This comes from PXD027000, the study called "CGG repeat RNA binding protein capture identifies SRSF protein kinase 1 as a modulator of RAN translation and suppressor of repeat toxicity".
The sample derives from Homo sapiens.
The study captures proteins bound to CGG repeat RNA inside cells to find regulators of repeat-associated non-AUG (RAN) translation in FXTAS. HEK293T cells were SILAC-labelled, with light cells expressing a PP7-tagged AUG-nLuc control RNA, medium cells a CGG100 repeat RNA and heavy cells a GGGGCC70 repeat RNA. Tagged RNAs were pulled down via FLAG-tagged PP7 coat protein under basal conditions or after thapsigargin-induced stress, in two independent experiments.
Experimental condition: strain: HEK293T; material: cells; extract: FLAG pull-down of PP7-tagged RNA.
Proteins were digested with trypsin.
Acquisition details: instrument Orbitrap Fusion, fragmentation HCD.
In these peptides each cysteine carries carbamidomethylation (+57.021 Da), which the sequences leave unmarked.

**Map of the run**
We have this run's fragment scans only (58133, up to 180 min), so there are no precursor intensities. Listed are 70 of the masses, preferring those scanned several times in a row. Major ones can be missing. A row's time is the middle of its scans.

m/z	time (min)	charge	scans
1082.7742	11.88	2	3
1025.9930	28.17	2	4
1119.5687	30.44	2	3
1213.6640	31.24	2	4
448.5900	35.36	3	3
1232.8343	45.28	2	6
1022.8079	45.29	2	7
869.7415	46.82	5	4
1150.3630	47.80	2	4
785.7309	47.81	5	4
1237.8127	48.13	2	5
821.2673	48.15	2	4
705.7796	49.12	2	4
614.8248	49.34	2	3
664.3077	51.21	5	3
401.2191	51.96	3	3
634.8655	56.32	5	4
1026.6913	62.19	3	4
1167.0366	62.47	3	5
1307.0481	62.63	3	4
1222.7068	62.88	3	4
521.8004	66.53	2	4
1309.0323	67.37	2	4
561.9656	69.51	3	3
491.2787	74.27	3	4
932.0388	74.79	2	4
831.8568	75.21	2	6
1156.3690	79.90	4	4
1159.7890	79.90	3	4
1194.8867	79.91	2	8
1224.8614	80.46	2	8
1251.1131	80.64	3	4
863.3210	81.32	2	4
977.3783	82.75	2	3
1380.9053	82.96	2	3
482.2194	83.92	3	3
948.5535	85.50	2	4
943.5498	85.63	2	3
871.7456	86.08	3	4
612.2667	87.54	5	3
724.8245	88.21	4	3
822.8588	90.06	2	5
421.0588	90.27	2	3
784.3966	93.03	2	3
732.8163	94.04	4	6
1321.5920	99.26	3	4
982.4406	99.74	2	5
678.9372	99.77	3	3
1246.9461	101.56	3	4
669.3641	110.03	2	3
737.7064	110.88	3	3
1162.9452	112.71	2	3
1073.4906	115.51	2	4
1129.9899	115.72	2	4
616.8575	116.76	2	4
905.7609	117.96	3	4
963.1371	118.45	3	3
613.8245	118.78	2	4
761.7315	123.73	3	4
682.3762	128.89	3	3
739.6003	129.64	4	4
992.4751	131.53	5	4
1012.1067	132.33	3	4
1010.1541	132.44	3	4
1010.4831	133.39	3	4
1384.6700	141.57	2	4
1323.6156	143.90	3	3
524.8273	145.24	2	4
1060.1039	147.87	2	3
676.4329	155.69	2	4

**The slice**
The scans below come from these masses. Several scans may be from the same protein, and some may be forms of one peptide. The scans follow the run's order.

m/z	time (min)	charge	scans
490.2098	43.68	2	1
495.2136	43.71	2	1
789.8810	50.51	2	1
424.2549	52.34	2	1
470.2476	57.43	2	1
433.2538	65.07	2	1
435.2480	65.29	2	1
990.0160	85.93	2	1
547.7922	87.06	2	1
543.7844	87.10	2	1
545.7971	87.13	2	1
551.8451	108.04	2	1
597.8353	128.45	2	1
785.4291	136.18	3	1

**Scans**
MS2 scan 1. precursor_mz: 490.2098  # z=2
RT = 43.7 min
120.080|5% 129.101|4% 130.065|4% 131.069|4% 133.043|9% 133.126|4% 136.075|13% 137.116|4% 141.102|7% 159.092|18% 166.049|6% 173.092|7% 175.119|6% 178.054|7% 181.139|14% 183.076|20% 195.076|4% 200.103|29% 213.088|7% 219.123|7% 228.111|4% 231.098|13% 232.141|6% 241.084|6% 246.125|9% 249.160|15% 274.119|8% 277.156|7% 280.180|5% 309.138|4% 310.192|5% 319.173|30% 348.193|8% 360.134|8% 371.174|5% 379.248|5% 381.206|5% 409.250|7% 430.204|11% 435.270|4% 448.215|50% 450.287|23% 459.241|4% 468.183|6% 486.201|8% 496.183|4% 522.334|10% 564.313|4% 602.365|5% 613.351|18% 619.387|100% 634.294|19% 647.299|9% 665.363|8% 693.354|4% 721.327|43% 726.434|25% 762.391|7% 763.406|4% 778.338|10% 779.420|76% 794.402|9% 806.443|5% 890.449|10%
Candidate sequences: {"EESWESGR": "99%"}
From: Putative RNA-binding protein Luc7-like 1 (LUC7L, Q9NQ29)
Fragment assignments:
120.080|5%(?) 129.101|4%(?) 130.065|4%(?) 131.069|4%(?) 133.043|9%(?) 133.126|4%(?) 136.075|13%(?) 137.116|4%(?) 141.102|7%(?) 159.092|18%(immonium W) 166.049|6%(?) 173.092|7%(?) 175.119|6%(y1) 178.054|7%(?) 181.139|14%(?) 183.076|20%(?) 195.076|4%(?) 200.103|29%(?) 213.088|7%(?) 219.123|7%(?) 228.111|4%(?) 231.098|13%(a2) 232.141|6%(y2) 241.084|6%(b2-H2O) 246.125|9%(?) 249.160|15%(?) 274.119|8%(?) 277.156|7%(?) 280.180|5%(?) 309.138|4%(y5-NH3^2) 310.192|5%(?) 319.173|30%(y3) 348.193|8%(?) 360.134|8%(?) 371.174|5%(?) 379.248|5%(?) 381.206|5%(?) 409.250|7%(?) 430.204|11%(y4-H2O) 435.270|4%(?) 448.215|50%(y4) 450.287|23%(?) 459.241|4%(?) 468.183|6%(?) 486.201|8%(?) 496.183|4%(?) 522.334|10%(?) 564.313|4%(?) 602.365|5%(?) 613.351|18%(?) 619.387|100%(?) 634.294|19%(y5) 647.299|9%(?) 665.363|8%(?) 693.354|4%(?) 721.327|43%(y6) 726.434|25%(?) 762.391|7%(?) 763.406|4%(?) 778.338|10%(?) 779.420|76%(?) 794.402|9%(?) 806.443|5%(?) 890.449|10%(?)

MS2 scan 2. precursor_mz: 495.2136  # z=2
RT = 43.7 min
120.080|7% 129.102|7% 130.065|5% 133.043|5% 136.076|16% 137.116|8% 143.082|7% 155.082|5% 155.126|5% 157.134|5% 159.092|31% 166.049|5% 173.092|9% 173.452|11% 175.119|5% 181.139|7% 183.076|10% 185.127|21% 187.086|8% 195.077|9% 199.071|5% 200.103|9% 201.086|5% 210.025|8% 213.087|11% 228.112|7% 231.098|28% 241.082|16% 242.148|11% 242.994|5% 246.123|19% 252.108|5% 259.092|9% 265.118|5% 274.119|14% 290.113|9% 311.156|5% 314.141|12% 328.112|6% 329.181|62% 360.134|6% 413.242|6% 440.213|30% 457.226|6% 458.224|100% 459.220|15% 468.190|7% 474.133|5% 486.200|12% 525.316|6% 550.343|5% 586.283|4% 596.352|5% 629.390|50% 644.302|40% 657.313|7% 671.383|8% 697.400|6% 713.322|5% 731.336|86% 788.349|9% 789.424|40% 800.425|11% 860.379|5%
Relative to scan 1, this peptide measures about 10.01 Da heavier. Shifted by that mass: scan 1's y1 to 185.127, y2 to 242.148, y3 to 329.181, y4 to 458.224, y5 to 644.302.
Candidate sequences: {"EESWESGR[+10.0083]": "99%"}
From: Putative RNA-binding protein Luc7-like 1 (LUC7L, Q9NQ29)
Fragment assignments:
120.080|7%(?) 129.102|7%(?) 130.065|5%(?) 133.043|5%(?) 136.076|16%(?) 137.116|8%(?) 143.082|7%(?) 155.082|5%(?) 155.126|5%(?) 157.134|5%(?) 159.092|31%(immonium W) 166.049|5%(?) 173.092|9%(?) 173.452|11%(?) 175.119|5%(?) 181.139|7%(?) 183.076|10%(?) 185.127|21%(y1) 187.086|8%(?) 195.077|9%(?) 199.071|5%(?) 200.103|9%(?) 201.086|5%(?) 210.025|8%(?) 213.087|11%(?) 228.112|7%(?) 231.098|28%(a2) 241.082|16%(b2-H2O) 242.148|11%(y2) 242.994|5%(?) 246.123|19%(int(SW-CO)) 252.108|5%(?) 259.092|9%(b2) 265.118|5%(?) 274.119|14%(int(SW)) 290.113|9%(?) 311.156|5%(?) 314.141|12%(y5-NH3^2) 328.112|6%(b3-H2O) 329.181|62%(y3) 360.134|6%(?) 413.242|6%(?) 440.213|30%(y4-H2O) 457.226|6%(?) 458.224|100%(y4) 459.220|15%(?) 468.190|7%(?) 474.133|5%(?) 486.200|12%(?) 525.316|6%(?) 550.343|5%(?) 586.283|4%(?) 596.352|5%(?) 629.390|50%(?) 644.302|40%(y5) 657.313|7%(?) 671.383|8%(?) 697.400|6%(?) 713.322|5%(y6-H2O) 731.336|86%(y6) 788.349|9%(?) 789.424|40%(?) 800.425|11%(?) 860.379|5%(y7)

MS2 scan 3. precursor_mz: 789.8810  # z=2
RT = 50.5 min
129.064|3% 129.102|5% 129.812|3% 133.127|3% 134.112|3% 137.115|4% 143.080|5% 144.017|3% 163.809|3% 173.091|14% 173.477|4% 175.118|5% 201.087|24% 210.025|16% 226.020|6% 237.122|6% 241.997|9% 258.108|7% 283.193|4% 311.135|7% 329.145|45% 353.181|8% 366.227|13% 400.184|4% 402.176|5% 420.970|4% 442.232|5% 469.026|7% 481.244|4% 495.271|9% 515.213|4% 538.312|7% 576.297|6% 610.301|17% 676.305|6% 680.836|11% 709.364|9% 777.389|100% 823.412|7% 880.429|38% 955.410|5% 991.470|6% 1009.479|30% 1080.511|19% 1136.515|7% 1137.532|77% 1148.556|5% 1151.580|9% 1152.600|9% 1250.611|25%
Candidate sequences: {"AEQLGAEGNVDESQK[+4.0251]": "99%"}
From: Putative RNA-binding protein Luc7-like 1 (LUC7L, Q9NQ29)
Fragment assignments:
129.064|3%(int(GA)) 129.102|5%(?) 129.812|3%(?) 133.127|3%(y1-H2O) 134.112|3%(y1-NH3) 137.115|4%(?) 143.080|5%(?) 144.017|3%(?) 163.809|3%(?) 173.091|14%(a2) 173.477|4%(?) 175.118|5%(?) 201.087|24%(b2) 210.025|16%(?) 226.020|6%(?) 237.122|6%(?) 241.997|9%(?) 258.108|7%(int(EQ)) 283.193|4%(?) 311.135|7%(b3-H2O) 329.145|45%(b3) 353.181|8%(?) 366.227|13%(y3) 400.184|4%(int(EGNV)) 402.176|5%(?) 420.970|4%(?) 442.232|5%(b4) 469.026|7%(?) 481.244|4%(b5-H2O) 495.271|9%(y4) 515.213|4%(?) 538.312|7%(?) 576.297|6%(?) 610.301|17%(y5) 676.305|6%(?) 680.836|11%(y13-H2O^2) 709.364|9%(y6) 777.389|100%(?) 823.412|7%(y7) 880.429|38%(y8) 955.410|5%(?) 991.470|6%(y9-H2O) 1009.479|30%(y9) 1080.511|19%(y10) 1136.515|7%(?) 1137.532|77%(y11) 1148.556|5%(?) 1151.580|9%(?) 1152.600|9%(?) 1250.611|25%(y12)

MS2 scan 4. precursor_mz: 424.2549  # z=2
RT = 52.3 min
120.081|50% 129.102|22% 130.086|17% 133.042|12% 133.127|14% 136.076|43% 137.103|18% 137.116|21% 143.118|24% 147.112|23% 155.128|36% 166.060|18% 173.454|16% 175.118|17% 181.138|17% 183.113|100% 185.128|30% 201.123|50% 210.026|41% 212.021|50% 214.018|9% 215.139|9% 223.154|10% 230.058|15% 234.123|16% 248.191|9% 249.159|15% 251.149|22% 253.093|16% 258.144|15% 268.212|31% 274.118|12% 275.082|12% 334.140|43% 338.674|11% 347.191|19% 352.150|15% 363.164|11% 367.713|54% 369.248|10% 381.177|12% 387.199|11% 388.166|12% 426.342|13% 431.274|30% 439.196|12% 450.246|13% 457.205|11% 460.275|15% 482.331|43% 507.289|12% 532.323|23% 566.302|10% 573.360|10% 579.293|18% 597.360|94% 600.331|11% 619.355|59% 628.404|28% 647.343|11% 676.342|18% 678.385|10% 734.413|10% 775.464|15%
Candidate sequences: {"IHDLALR[+10.0083]": "99%"}
From: Putative RNA-binding protein Luc7-like 1 (LUC7L, Q9NQ29)
Fragment assignments:
120.081|50%(?) 129.102|22%(?) 130.086|17%(?) 133.042|12%(?) 133.127|14%(?) 136.076|43%(?) 137.103|18%(?) 137.116|21%(?) 143.118|24%(?) 147.112|23%(?) 155.128|36%(?) 166.060|18%(?) 173.454|16%(?) 175.118|17%(?) 181.138|17%(?) 183.113|100%(?) 185.128|30%(y1) 201.123|50%(?) 210.026|41%(?) 212.021|50%(?) 214.018|9%(?) 215.139|9%(?) 223.154|10%(a2) 230.058|15%(?) 234.123|16%(?) 248.191|9%(?) 249.159|15%(?) 251.149|22%(b2) 253.093|16%(?) 258.144|15%(?) 268.212|31%(?) 274.118|12%(?) 275.082|12%(?) 334.140|43%(?) 338.674|11%(?) 347.191|19%(?) 352.150|15%(?) 363.164|11%(?) 367.713|54%(y6^2) 369.248|10%(y3) 381.177|12%(?) 387.199|11%(?) 388.166|12%(?) 426.342|13%(?) 431.274|30%(?) 439.196|12%(?) 450.246|13%(?) 457.205|11%(?) 460.275|15%(?) 482.331|43%(y4) 507.289|12%(?) 532.323|23%(?) 566.302|10%(?) 573.360|10%(?) 579.293|18%(?) 597.360|94%(y5) 600.331|11%(?) 619.355|59%(?) 628.404|28%(?) 647.343|11%(?) 676.342|18%(?) 678.385|10%(?) 734.413|10%(y6) 775.464|15%(?)

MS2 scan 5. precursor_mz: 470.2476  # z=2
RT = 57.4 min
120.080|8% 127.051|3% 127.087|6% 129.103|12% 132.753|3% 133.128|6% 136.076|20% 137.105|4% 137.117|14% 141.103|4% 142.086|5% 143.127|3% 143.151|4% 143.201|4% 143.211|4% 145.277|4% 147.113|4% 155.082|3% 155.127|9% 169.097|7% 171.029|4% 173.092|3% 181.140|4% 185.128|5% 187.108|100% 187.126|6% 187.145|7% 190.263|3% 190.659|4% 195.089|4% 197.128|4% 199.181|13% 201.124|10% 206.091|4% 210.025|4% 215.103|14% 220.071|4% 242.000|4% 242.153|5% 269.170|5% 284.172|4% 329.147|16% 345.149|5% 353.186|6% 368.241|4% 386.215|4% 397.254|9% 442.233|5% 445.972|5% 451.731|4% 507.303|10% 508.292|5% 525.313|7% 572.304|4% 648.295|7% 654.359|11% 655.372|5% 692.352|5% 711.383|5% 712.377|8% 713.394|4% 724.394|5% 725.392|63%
Candidate sequences: {"DVAEQLEK[+8.0142]": "99%"}
From: Dolichol-phosphate mannosyltransferase subunit 1 (DPM1, O60762)
Fragment assignments:
120.080|8%(?) 127.051|3%(?) 127.087|6%(?) 129.103|12%(?) 132.753|3%(?) 133.128|6%(?) 136.076|20%(?) 137.105|4%(?) 137.117|14%(y1-H2O) 141.103|4%(?) 142.086|5%(?) 143.127|3%(?) 143.151|4%(?) 143.201|4%(?) 143.211|4%(?) 145.277|4%(?) 147.113|4%(?) 155.082|3%(?) 155.127|9%(y1) 169.097|7%(?) 171.029|4%(?) 173.092|3%(?) 181.140|4%(?) 185.128|5%(?) 187.108|100%(a2) 187.126|6%(?) 187.145|7%(?) 190.263|3%(?) 190.659|4%(?) 195.089|4%(?) 197.128|4%(?) 199.181|13%(?) 201.124|10%(?) 206.091|4%(?) 210.025|4%(?) 215.103|14%(b2) 220.071|4%(?) 242.000|4%(?) 242.153|5%(?) 269.170|5%(?) 284.172|4%(y2) 329.147|16%(int(AEQ)) 345.149|5%(?) 353.186|6%(?) 368.241|4%(?) 386.215|4%(?) 397.254|9%(y3) 442.233|5%(int(AEQL)) 445.972|5%(?) 451.731|4%(?) 507.303|10%(y4-H2O) 508.292|5%(y4-NH3) 525.313|7%(y4) 572.304|4%(?) 648.295|7%(?) 654.359|11%(y5) 655.372|5%(?) 692.352|5%(?) 711.383|5%(?) 712.377|8%(?) 713.394|4%(?) 724.394|5%(?) 725.392|63%(y6)

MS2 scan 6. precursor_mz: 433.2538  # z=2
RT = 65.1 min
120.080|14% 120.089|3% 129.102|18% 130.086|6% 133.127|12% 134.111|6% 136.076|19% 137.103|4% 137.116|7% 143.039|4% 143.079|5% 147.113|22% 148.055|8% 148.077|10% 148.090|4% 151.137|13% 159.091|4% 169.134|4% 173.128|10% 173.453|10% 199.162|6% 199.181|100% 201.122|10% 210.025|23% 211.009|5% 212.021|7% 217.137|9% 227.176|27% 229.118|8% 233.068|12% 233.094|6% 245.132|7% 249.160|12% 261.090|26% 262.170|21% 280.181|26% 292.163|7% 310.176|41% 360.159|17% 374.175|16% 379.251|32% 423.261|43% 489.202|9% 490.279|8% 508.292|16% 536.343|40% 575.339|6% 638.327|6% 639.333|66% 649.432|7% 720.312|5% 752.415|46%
Candidate sequences: {"ILMEVEK[+4.0251]": "99%"}
From: Putative RNA-binding protein Luc7-like 1 (LUC7L, Q9NQ29)
Fragment assignments:
120.080|14%(?) 120.089|3%(?) 129.102|18%(?) 130.086|6%(?) 133.127|12%(y1-H2O) 134.111|6%(y1-NH3) 136.076|19%(?) 137.103|4%(?) 137.116|7%(?) 143.039|4%(?) 143.079|5%(?) 147.113|22%(?) 148.055|8%(?) 148.077|10%(?) 148.090|4%(?) 151.137|13%(y1) 159.091|4%(?) 169.134|4%(?) 173.128|10%(?) 173.453|10%(?) 199.162|6%(?) 199.181|100%(a2) 201.122|10%(int(EV-CO)) 210.025|23%(?) 211.009|5%(?) 212.021|7%(?) 217.137|9%(int(LM-CO)) 227.176|27%(b2) 229.118|8%(int(EV)) 233.068|12%(?) 233.094|6%(int(ME-CO)) 245.132|7%(int(LM)) 249.160|12%(?) 261.090|26%(int(ME)) 262.170|21%(y2-H2O) 280.181|26%(y2) 292.163|7%(?) 310.176|41%(?) 360.159|17%(int(MEV)) 374.175|16%(int(LME)) 379.251|32%(y3) 423.261|43%(?) 489.202|9%(int(MEVE)) 490.279|8%(y4-H2O) 508.292|16%(y4) 536.343|40%(?) 575.339|6%(?) 638.327|6%(?) 639.333|66%(y5) 649.432|7%(?) 720.312|5%(?) 752.415|46%(y6)

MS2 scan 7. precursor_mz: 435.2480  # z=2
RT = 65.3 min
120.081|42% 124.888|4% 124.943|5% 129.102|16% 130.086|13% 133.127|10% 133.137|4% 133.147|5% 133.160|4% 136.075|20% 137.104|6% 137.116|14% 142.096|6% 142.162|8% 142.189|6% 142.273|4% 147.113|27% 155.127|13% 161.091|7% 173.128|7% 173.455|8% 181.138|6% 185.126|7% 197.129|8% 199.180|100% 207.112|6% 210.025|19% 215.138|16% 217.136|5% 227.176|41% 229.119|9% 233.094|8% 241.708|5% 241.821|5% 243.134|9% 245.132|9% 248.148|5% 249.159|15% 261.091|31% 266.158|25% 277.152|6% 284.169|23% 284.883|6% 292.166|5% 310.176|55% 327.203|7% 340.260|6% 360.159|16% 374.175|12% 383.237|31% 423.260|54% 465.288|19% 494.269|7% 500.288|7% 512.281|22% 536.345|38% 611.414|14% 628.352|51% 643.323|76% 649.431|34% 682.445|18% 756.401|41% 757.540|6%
Against scan 6, the neutral mass is about 3.99 Da heavier. Shared peaks include that scan's b2. Moved by the same mass: scan 6's y1 to 155.127, y2 to 284.169, y3 to 383.237, y4 to 512.281, y5 to 643.323.
Candidate sequences: {"ILMEVEK[+8.0142]": "99%"}
From: Putative RNA-binding protein Luc7-like 1 (LUC7L, Q9NQ29)
Fragment assignments:
120.081|42%(?) 124.888|4%(?) 124.943|5%(?) 129.102|16%(?) 130.086|13%(?) 133.127|10%(?) 133.137|4%(?) 133.147|5%(?) 133.160|4%(?) 136.075|20%(?) 137.104|6%(?) 137.116|14%(y1-H2O) 142.096|6%(?) 142.162|8%(?) 142.189|6%(?) 142.273|4%(?) 147.113|27%(?) 155.127|13%(y1) 161.091|7%(?) 173.128|7%(?) 173.455|8%(?) 181.138|6%(?) 185.126|7%(?) 197.129|8%(?) 199.180|100%(a2) 207.112|6%(?) 210.025|19%(?) 215.138|16%(?) 217.136|5%(?) 227.176|41%(b2) 229.119|9%(?) 233.094|8%(?) 241.708|5%(?) 241.821|5%(?) 243.134|9%(?) 245.132|9%(?) 248.148|5%(?) 249.159|15%(?) 261.091|31%(?) 266.158|25%(y2-H2O) 277.152|6%(?) 284.169|23%(y2) 284.883|6%(?) 292.166|5%(?) 310.176|55%(?) 327.203|7%(?) 340.260|6%(?) 360.159|16%(int(MEV)) 374.175|12%(int(LME)) 383.237|31%(y3) 423.260|54%(?) 465.288|19%(?) 494.269|7%(y4-H2O) 500.288|7%(?) 512.281|22%(y4) 536.345|38%(?) 611.414|14%(?) 628.352|51%(?) 643.323|76%(y5) 649.431|34%(?) 682.445|18%(?) 756.401|41%(y6) 757.540|6%(?)

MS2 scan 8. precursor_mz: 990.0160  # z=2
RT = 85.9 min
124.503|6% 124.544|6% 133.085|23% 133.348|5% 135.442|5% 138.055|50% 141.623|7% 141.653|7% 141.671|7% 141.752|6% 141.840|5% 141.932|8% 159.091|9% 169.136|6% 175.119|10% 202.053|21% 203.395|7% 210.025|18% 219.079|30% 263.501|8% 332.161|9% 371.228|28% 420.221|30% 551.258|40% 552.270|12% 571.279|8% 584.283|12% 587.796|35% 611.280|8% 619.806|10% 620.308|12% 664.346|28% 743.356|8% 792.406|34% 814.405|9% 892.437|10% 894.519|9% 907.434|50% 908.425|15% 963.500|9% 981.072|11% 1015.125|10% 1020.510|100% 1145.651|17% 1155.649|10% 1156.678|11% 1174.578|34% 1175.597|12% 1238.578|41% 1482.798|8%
Candidate sequences: {"SAQAQMRALLDQLM[+15.9949]GTAR via the M+2 peak": "60%"}
From: Putative RNA-binding protein Luc7-like 1 (LUC7L, Q9NQ29), if the peptide is right
Fragment assignments:
124.503|6%(?) 124.544|6%(?) 133.085|23%(?) 133.348|5%(?) 135.442|5%(?) 138.055|50%(?) 141.623|7%(?) 141.653|7%(?) 141.671|7%(?) 141.752|6%(?) 141.840|5%(?) 141.932|8%(?) 159.091|9%(?) 169.136|6%(?) 175.119|10%(y1) 202.053|21%(?) 203.395|7%(?) 210.025|18%(?) 219.079|30%(?) 263.501|8%(?) 332.161|9%(?) 371.228|28%(?) 420.221|30%(?) 551.258|40%(y5) 552.270|12%(?) 571.279|8%(?) 584.283|12%(?) 587.796|35%(?) 611.280|8%(?) 619.806|10%(?) 620.308|12%(?) 664.346|28%(y6) 743.356|8%(?) 792.406|34%(y7) 814.405|9%(?) 892.437|10%(?) 894.519|9%(?) 907.434|50%(y8) 908.425|15%(?) 963.500|9%(?) 981.072|11%(?) 1015.125|10%(?) 1020.510|100%(y9) 1145.651|17%(?) 1155.649|10%(?) 1156.678|11%(?) 1174.578|34%(?) 1175.597|12%(?) 1238.578|41%(?) 1482.798|8%(?)

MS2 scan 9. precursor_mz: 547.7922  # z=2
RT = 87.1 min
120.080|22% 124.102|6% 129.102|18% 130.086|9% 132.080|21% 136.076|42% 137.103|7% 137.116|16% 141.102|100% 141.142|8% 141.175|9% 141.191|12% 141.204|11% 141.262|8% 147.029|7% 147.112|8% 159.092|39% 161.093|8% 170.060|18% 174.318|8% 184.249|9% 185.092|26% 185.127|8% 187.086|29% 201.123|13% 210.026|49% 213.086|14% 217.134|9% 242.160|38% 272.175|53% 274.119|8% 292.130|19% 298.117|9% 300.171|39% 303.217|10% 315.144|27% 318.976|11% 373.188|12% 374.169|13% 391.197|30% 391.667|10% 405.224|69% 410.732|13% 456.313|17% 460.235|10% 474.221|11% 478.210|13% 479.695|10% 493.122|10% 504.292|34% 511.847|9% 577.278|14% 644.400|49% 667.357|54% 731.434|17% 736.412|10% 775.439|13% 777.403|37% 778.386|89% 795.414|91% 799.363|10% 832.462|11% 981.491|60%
Candidate sequences: {"IWQYVYSK[+8.0142]": "99%"}
From: Alpha-centractin (ACTR1A, P61163) (or a close relative)
Fragment assignments:
120.080|22%(?) 124.102|6%(?) 129.102|18%(?) 130.086|9%(?) 132.080|21%(?) 136.076|42%(immonium Y) 137.103|7%(?) 137.116|16%(y1-H2O) 141.102|100%(?) 141.142|8%(?) 141.175|9%(?) 141.191|12%(?) 141.204|11%(?) 141.262|8%(?) 147.029|7%(?) 147.112|8%(?) 159.092|39%(immonium W) 161.093|8%(?) 170.060|18%(?) 174.318|8%(?) 184.249|9%(?) 185.092|26%(?) 185.127|8%(?) 187.086|29%(?) 201.123|13%(?) 210.026|49%(?) 213.086|14%(?) 217.134|9%(?) 242.160|38%(y2) 272.175|53%(a2) 274.119|8%(?) 292.130|19%(int(QY)) 298.117|9%(?) 300.171|39%(b2) 303.217|10%(?) 315.144|27%(int(WQ)) 318.976|11%(?) 373.188|12%(?) 374.169|13%(?) 391.197|30%(int(QYV)) 391.667|10%(?) 405.224|69%(y3) 410.732|13%(?) 456.313|17%(?) 460.235|10%(?) 474.221|11%(?) 478.210|13%(int(WQY)) 479.695|10%(?) 493.122|10%(?) 504.292|34%(y4) 511.847|9%(?) 577.278|14%(int(WQYV)) 644.400|49%(?) 667.357|54%(y5) 731.434|17%(?) 736.412|10%(?) 775.439|13%(?) 777.403|37%(y6-H2O) 778.386|89%(y6-NH3) 795.414|91%(y6) 799.363|10%(?) 832.462|11%(?) 981.491|60%(y7)

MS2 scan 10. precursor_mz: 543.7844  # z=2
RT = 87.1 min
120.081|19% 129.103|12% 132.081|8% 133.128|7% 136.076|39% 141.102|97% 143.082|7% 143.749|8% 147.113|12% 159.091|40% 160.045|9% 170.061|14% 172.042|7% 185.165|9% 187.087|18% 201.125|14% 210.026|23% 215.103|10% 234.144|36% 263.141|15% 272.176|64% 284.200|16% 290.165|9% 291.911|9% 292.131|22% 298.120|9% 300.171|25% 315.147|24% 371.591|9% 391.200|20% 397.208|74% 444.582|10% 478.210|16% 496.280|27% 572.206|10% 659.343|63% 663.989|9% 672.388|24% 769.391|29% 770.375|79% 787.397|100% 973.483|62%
Compared with scan 9, this peptide measures about 8.02 Da lighter. The peaks in common include that scan's b2. Moved by the same mass: scan 9's y2 to 234.144, y3 to 397.208, y4 to 496.280, y5 to 659.343, y6 to 787.397.
Candidate sequences: {"IWQYVYSK": "99%"}
From: Alpha-centractin (ACTR1A, P61163) (or a close relative)
Fragment assignments:
120.081|19%(?) 129.103|12%(y1-H2O) 132.081|8%(?) 133.128|7%(?) 136.076|39%(immonium Y) 141.102|97%(?) 143.082|7%(?) 143.749|8%(?) 147.113|12%(y1) 159.091|40%(immonium W) 160.045|9%(?) 170.061|14%(?) 172.042|7%(?) 185.165|9%(?) 187.087|18%(?) 201.125|14%(?) 210.026|23%(?) 215.103|10%(?) 234.144|36%(y2) 263.141|15%(int(YV)) 272.176|64%(a2) 284.200|16%(?) 290.165|9%(?) 291.911|9%(?) 292.131|22%(int(QY)) 298.120|9%(?) 300.171|25%(b2) 315.147|24%(int(WQ)) 371.591|9%(?) 391.200|20%(int(QYV)) 397.208|74%(y3) 444.582|10%(?) 478.210|16%(int(WQY)) 496.280|27%(y4) 572.206|10%(?) 659.343|63%(y5) 663.989|9%(?) 672.388|24%(?) 769.391|29%(y6-H2O) 770.375|79%(y6-NH3) 787.397|100%(y6) 973.483|62%(y7)

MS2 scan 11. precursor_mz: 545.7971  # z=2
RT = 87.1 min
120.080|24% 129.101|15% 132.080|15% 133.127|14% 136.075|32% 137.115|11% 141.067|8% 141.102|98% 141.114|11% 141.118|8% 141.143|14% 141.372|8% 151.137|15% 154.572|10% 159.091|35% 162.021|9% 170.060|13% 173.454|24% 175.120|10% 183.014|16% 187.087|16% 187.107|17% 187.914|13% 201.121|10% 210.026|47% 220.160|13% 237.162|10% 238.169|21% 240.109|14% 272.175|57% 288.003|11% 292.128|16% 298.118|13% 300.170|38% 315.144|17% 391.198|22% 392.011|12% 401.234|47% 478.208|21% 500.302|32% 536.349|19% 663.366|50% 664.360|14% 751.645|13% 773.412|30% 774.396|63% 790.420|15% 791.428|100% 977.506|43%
Against scan 10, this peptide measures about 4.03 Da heavier. Recurring here: scan 10's b2. Shifted by that mass: that scan's y1 to 151.137, y2 to 238.169, y3 to 401.234, y4 to 500.302, y5 to 663.366.
Candidate sequences: {"IWQYVYSK[+4.0251]": "99%"}
From: Alpha-centractin (ACTR1A, P61163) (or a close relative)
Fragment assignments:
120.080|24%(?) 129.101|15%(?) 132.080|15%(?) 133.127|14%(y1-H2O) 136.075|32%(immonium Y) 137.115|11%(?) 141.067|8%(?) 141.102|98%(?) 141.114|11%(?) 141.118|8%(?) 141.143|14%(?) 141.372|8%(?) 151.137|15%(y1) 154.572|10%(?) 159.091|35%(immonium W) 162.021|9%(?) 170.060|13%(?) 173.454|24%(?) 175.120|10%(?) 183.014|16%(?) 187.087|16%(?) 187.107|17%(?) 187.914|13%(?) 201.121|10%(?) 210.026|47%(?) 220.160|13%(y2-H2O) 237.162|10%(?) 238.169|21%(y2) 240.109|14%(?) 272.175|57%(a2) 288.003|11%(?) 292.128|16%(int(QY)) 298.118|13%(?) 300.170|38%(b2) 315.144|17%(int(WQ)) 391.198|22%(int(QYV)) 392.011|12%(?) 401.234|47%(y3) 478.208|21%(int(WQY)) 500.302|32%(y4) 536.349|19%(?) 663.366|50%(y5) 664.360|14%(?) 751.645|13%(?) 773.412|30%(y6-H2O) 774.396|63%(y6-NH3) 790.420|15%(?) 791.428|100%(y6) 977.506|43%(y7)

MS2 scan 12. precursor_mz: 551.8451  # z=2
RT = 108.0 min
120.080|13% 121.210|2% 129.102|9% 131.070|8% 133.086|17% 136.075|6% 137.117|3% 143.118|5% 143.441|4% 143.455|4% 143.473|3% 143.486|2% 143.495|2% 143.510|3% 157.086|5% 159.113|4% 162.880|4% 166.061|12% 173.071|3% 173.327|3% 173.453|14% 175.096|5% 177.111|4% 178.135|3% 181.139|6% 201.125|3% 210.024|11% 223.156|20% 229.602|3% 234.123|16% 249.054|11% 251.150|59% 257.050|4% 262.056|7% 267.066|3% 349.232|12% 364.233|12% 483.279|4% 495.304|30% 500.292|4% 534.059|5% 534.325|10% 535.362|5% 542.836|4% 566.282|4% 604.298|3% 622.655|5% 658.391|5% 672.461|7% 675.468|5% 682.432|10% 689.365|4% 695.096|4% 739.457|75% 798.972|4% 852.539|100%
Candidate sequences: {"LHLGFIQIR[+6.0201]": "99%"}
From: Putative RNA-binding protein Luc7-like 1 (LUC7L, Q9NQ29)
Fragment assignments:
120.080|13%(immonium F) 121.210|2%(?) 129.102|9%(?) 131.070|8%(?) 133.086|17%(?) 136.075|6%(?) 137.117|3%(?) 143.118|5%(?) 143.441|4%(?) 143.455|4%(?) 143.473|3%(?) 143.486|2%(?) 143.495|2%(?) 143.510|3%(?) 157.086|5%(?) 159.113|4%(?) 162.880|4%(?) 166.061|12%(?) 173.071|3%(?) 173.327|3%(?) 173.453|14%(?) 175.096|5%(?) 177.111|4%(?) 178.135|3%(?) 181.139|6%(y1) 201.125|3%(?) 210.024|11%(?) 223.156|20%(a2) 229.602|3%(?) 234.123|16%(?) 249.054|11%(?) 251.150|59%(b2) 257.050|4%(?) 262.056|7%(?) 267.066|3%(?) 349.232|12%(?) 364.233|12%(b3) 483.279|4%(?) 495.304|30%(y8^2) 500.292|4%(?) 534.059|5%(?) 534.325|10%(?) 535.362|5%(y4) 542.836|4%(parent-H2O^2) 566.282|4%(?) 604.298|3%(?) 622.655|5%(?) 658.391|5%(?) 672.461|7%(?) 675.468|5%(?) 682.432|10%(y5) 689.365|4%(?) 695.096|4%(?) 739.457|75%(y6) 798.972|4%(?) 852.539|100%(y7)

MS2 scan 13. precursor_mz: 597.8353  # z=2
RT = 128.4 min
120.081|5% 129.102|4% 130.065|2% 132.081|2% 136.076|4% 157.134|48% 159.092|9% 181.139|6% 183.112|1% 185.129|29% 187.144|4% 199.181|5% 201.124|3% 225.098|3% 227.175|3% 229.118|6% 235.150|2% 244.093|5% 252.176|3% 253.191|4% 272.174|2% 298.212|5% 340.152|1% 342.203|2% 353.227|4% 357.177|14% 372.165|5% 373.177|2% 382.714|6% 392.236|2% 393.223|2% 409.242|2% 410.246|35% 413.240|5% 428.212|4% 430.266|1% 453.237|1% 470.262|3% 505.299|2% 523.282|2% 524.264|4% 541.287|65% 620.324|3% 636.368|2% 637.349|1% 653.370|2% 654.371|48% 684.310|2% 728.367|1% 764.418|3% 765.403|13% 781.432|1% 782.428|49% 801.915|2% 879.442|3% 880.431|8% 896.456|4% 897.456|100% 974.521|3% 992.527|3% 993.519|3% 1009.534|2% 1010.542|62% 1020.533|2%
Candidate sequences: {"ALLDQLMGTAR[+6.0201]": "99%"}
From: Putative RNA-binding protein Luc7-like 1 (LUC7L, Q9NQ29)
Fragment assignments:
120.081|5%(?) 129.102|4%(?) 130.065|2%(?) 132.081|2%(?) 136.076|4%(?) 157.134|48%(a2) 159.092|9%(?) 181.139|6%(y1) 183.112|1%(?) 185.129|29%(b2) 187.144|4%(?) 199.181|5%(int(LL-CO)) 201.124|3%(int(LD-CO)) 225.098|3%(?) 227.175|3%(int(LL)) 229.118|6%(int(LD)) 235.150|2%(y2-NH3) 244.093|5%(int(DQ)) 252.176|3%(y2) 253.191|4%(?) 272.174|2%(?) 298.212|5%(b3) 340.152|1%(?) 342.203|2%(int(LLD)) 353.227|4%(y3) 357.177|14%(int(LDQ)) 372.165|5%(?) 373.177|2%(?) 382.714|6%(y7-H2O^2) 392.236|2%(y4-H2O) 393.223|2%(y4-NH3) 409.242|2%(?) 410.246|35%(y4) 413.240|5%(b4) 428.212|4%(?) 430.266|1%(?) 453.237|1%(?) 470.262|3%(int(LLDQ)) 505.299|2%(?) 523.282|2%(b5-H2O) 524.264|4%(?) 541.287|65%(?) 620.324|3%(?) 636.368|2%(b6-H2O) 637.349|1%(b6-NH3) 653.370|2%(?) 654.371|48%(?) 684.310|2%(?) 728.367|1%(?) 764.418|3%(y7-H2O) 765.403|13%(y7-NH3) 781.432|1%(?) 782.428|49%(y7) 801.915|2%(?) 879.442|3%(y8-H2O) 880.431|8%(y8-NH3) 896.456|4%(?) 897.456|100%(y8) 974.521|3%(?) 992.527|3%(y9-H2O) 993.519|3%(y9-NH3) 1009.534|2%(?) 1010.542|62%(y9) 1020.533|2%(?)

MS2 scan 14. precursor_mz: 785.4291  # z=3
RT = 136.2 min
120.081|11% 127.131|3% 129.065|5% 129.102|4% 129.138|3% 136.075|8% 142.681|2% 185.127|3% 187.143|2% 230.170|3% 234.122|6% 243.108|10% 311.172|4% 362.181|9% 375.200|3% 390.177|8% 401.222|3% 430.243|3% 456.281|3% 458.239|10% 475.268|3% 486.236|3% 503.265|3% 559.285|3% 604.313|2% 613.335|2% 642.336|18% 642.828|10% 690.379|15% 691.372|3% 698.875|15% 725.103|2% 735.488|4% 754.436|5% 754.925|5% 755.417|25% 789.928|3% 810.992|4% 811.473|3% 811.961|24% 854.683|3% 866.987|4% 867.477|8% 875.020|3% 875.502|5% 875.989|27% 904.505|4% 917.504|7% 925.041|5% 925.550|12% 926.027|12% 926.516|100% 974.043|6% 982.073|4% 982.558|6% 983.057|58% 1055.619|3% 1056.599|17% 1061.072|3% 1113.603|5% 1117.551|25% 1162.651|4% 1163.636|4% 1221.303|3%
Candidate sequences: {"GANFLTQILLR[+10.0083]PGASDLTGSFR[+10.0083]": "50%", "GANFITQILLR[+10.0083]PGASDLTGSFR[+10.0083]": "50%"}
Leucine and isoleucine cannot be told apart here.
From: Dolichol-phosphate mannosyltransferase subunit 1 (DPM1, O60762)
Fragment assignments for the first candidate:
120.081|11%(immonium F) 127.131|3%(?) 129.065|5%(b2) 129.102|4%(?) 129.138|3%(?) 136.075|8%(?) 142.681|2%(?) 185.127|3%(y1) 187.143|2%(?) 230.170|3%(?) 234.122|6%(?) 243.108|10%(b3) 311.172|4%(?) 362.181|9%(a4) 375.200|3%(int(NFL)) 390.177|8%(b4) 401.222|3%(y3-H2O) 430.243|3%(?) 456.281|3%(int(LTQI)) 458.239|10%(y4-H2O) 475.268|3%(a5) 486.236|3%(b5-NH3) 503.265|3%(b5) 559.285|3%(y11^2) 604.313|2%(b6) 613.335|2%(?) 642.336|18%(y12^2) 642.828|10%(?) 690.379|15%(y6) 691.372|3%(?) 698.875|15%(y13^2) 725.103|2%(?) 735.488|4%(?) 754.436|5%(?) 754.925|5%(?) 755.417|25%(y14^2) 789.928|3%(?) 810.992|4%(?) 811.473|3%(?) 811.961|24%(y15^2) 854.683|3%(?) 866.987|4%(y16-H2O^2) 867.477|8%(y16-NH3^2) 875.020|3%(?) 875.502|5%(?) 875.989|27%(y16^2) 904.505|4%(?) 917.504|7%(y17-H2O^2) 925.041|5%(?) 925.550|12%(?) 926.027|12%(?) 926.516|100%(y17^2) 974.043|6%(y18-H2O^2) 982.073|4%(?) 982.558|6%(?) 983.057|58%(y18^2) 1055.619|3%(?) 1056.599|17%(y19^2) 1061.072|3%(?) 1113.603|5%(y20^2) 1117.551|25%(y11) 1162.651|4%(?) 1163.636|4%(?) 1221.303|3%(?)

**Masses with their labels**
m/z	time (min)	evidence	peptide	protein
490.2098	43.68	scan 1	EESWESGR	LUC7L
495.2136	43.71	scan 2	EESWESGR[+10.0083]	LUC7L
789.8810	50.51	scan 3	AEQLGAEGNVDESQK[+4.0251]	LUC7L
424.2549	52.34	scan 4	IHDLALR[+10.0083]	LUC7L
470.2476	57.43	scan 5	DVAEQLEK[+8.0142]	DPM1
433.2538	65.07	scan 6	ILMEVEK[+4.0251]	LUC7L
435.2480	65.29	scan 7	ILMEVEK[+8.0142]	LUC7L
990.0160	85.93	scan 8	SAQAQMRALLDQLM[+15.9949]GTAR via the M+2 peak (uncertain)	LUC7L, if the peptide is right
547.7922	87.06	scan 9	IWQYVYSK[+8.0142]	ACTR1A (or a close relative)
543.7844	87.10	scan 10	IWQYVYSK	ACTR1A (or a close relative)
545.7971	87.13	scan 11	IWQYVYSK[+4.0251]	ACTR1A (or a close relative)
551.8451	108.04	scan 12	LHLGFIQIR[+6.0201]	LUC7L
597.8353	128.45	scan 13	ALLDQLMGTAR[+6.0201]	LUC7L
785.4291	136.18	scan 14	GANFLTQILLR[+10.0083]PGASDLTGSFR[+10.0083] (I or L uncertain)	DPM1

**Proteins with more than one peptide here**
- Scans 1, 2, 3, 4, 6, 7, 12 and 13: 6 peptides of Putative RNA-binding protein Luc7-like 1 (LUC7L, Q9NQ29). These scans cover residues 9-19, 62-68, 140-161, 214-222 and 334-341 of its 371 residues. Scan 8 may belong here too.
- Scans 5 and 14: 2 peptides of Dolichol-phosphate mannosyltransferase subunit 1 (DPM1, O60762). These scans cover residues 73-80 and 167-188 of its 260 residues.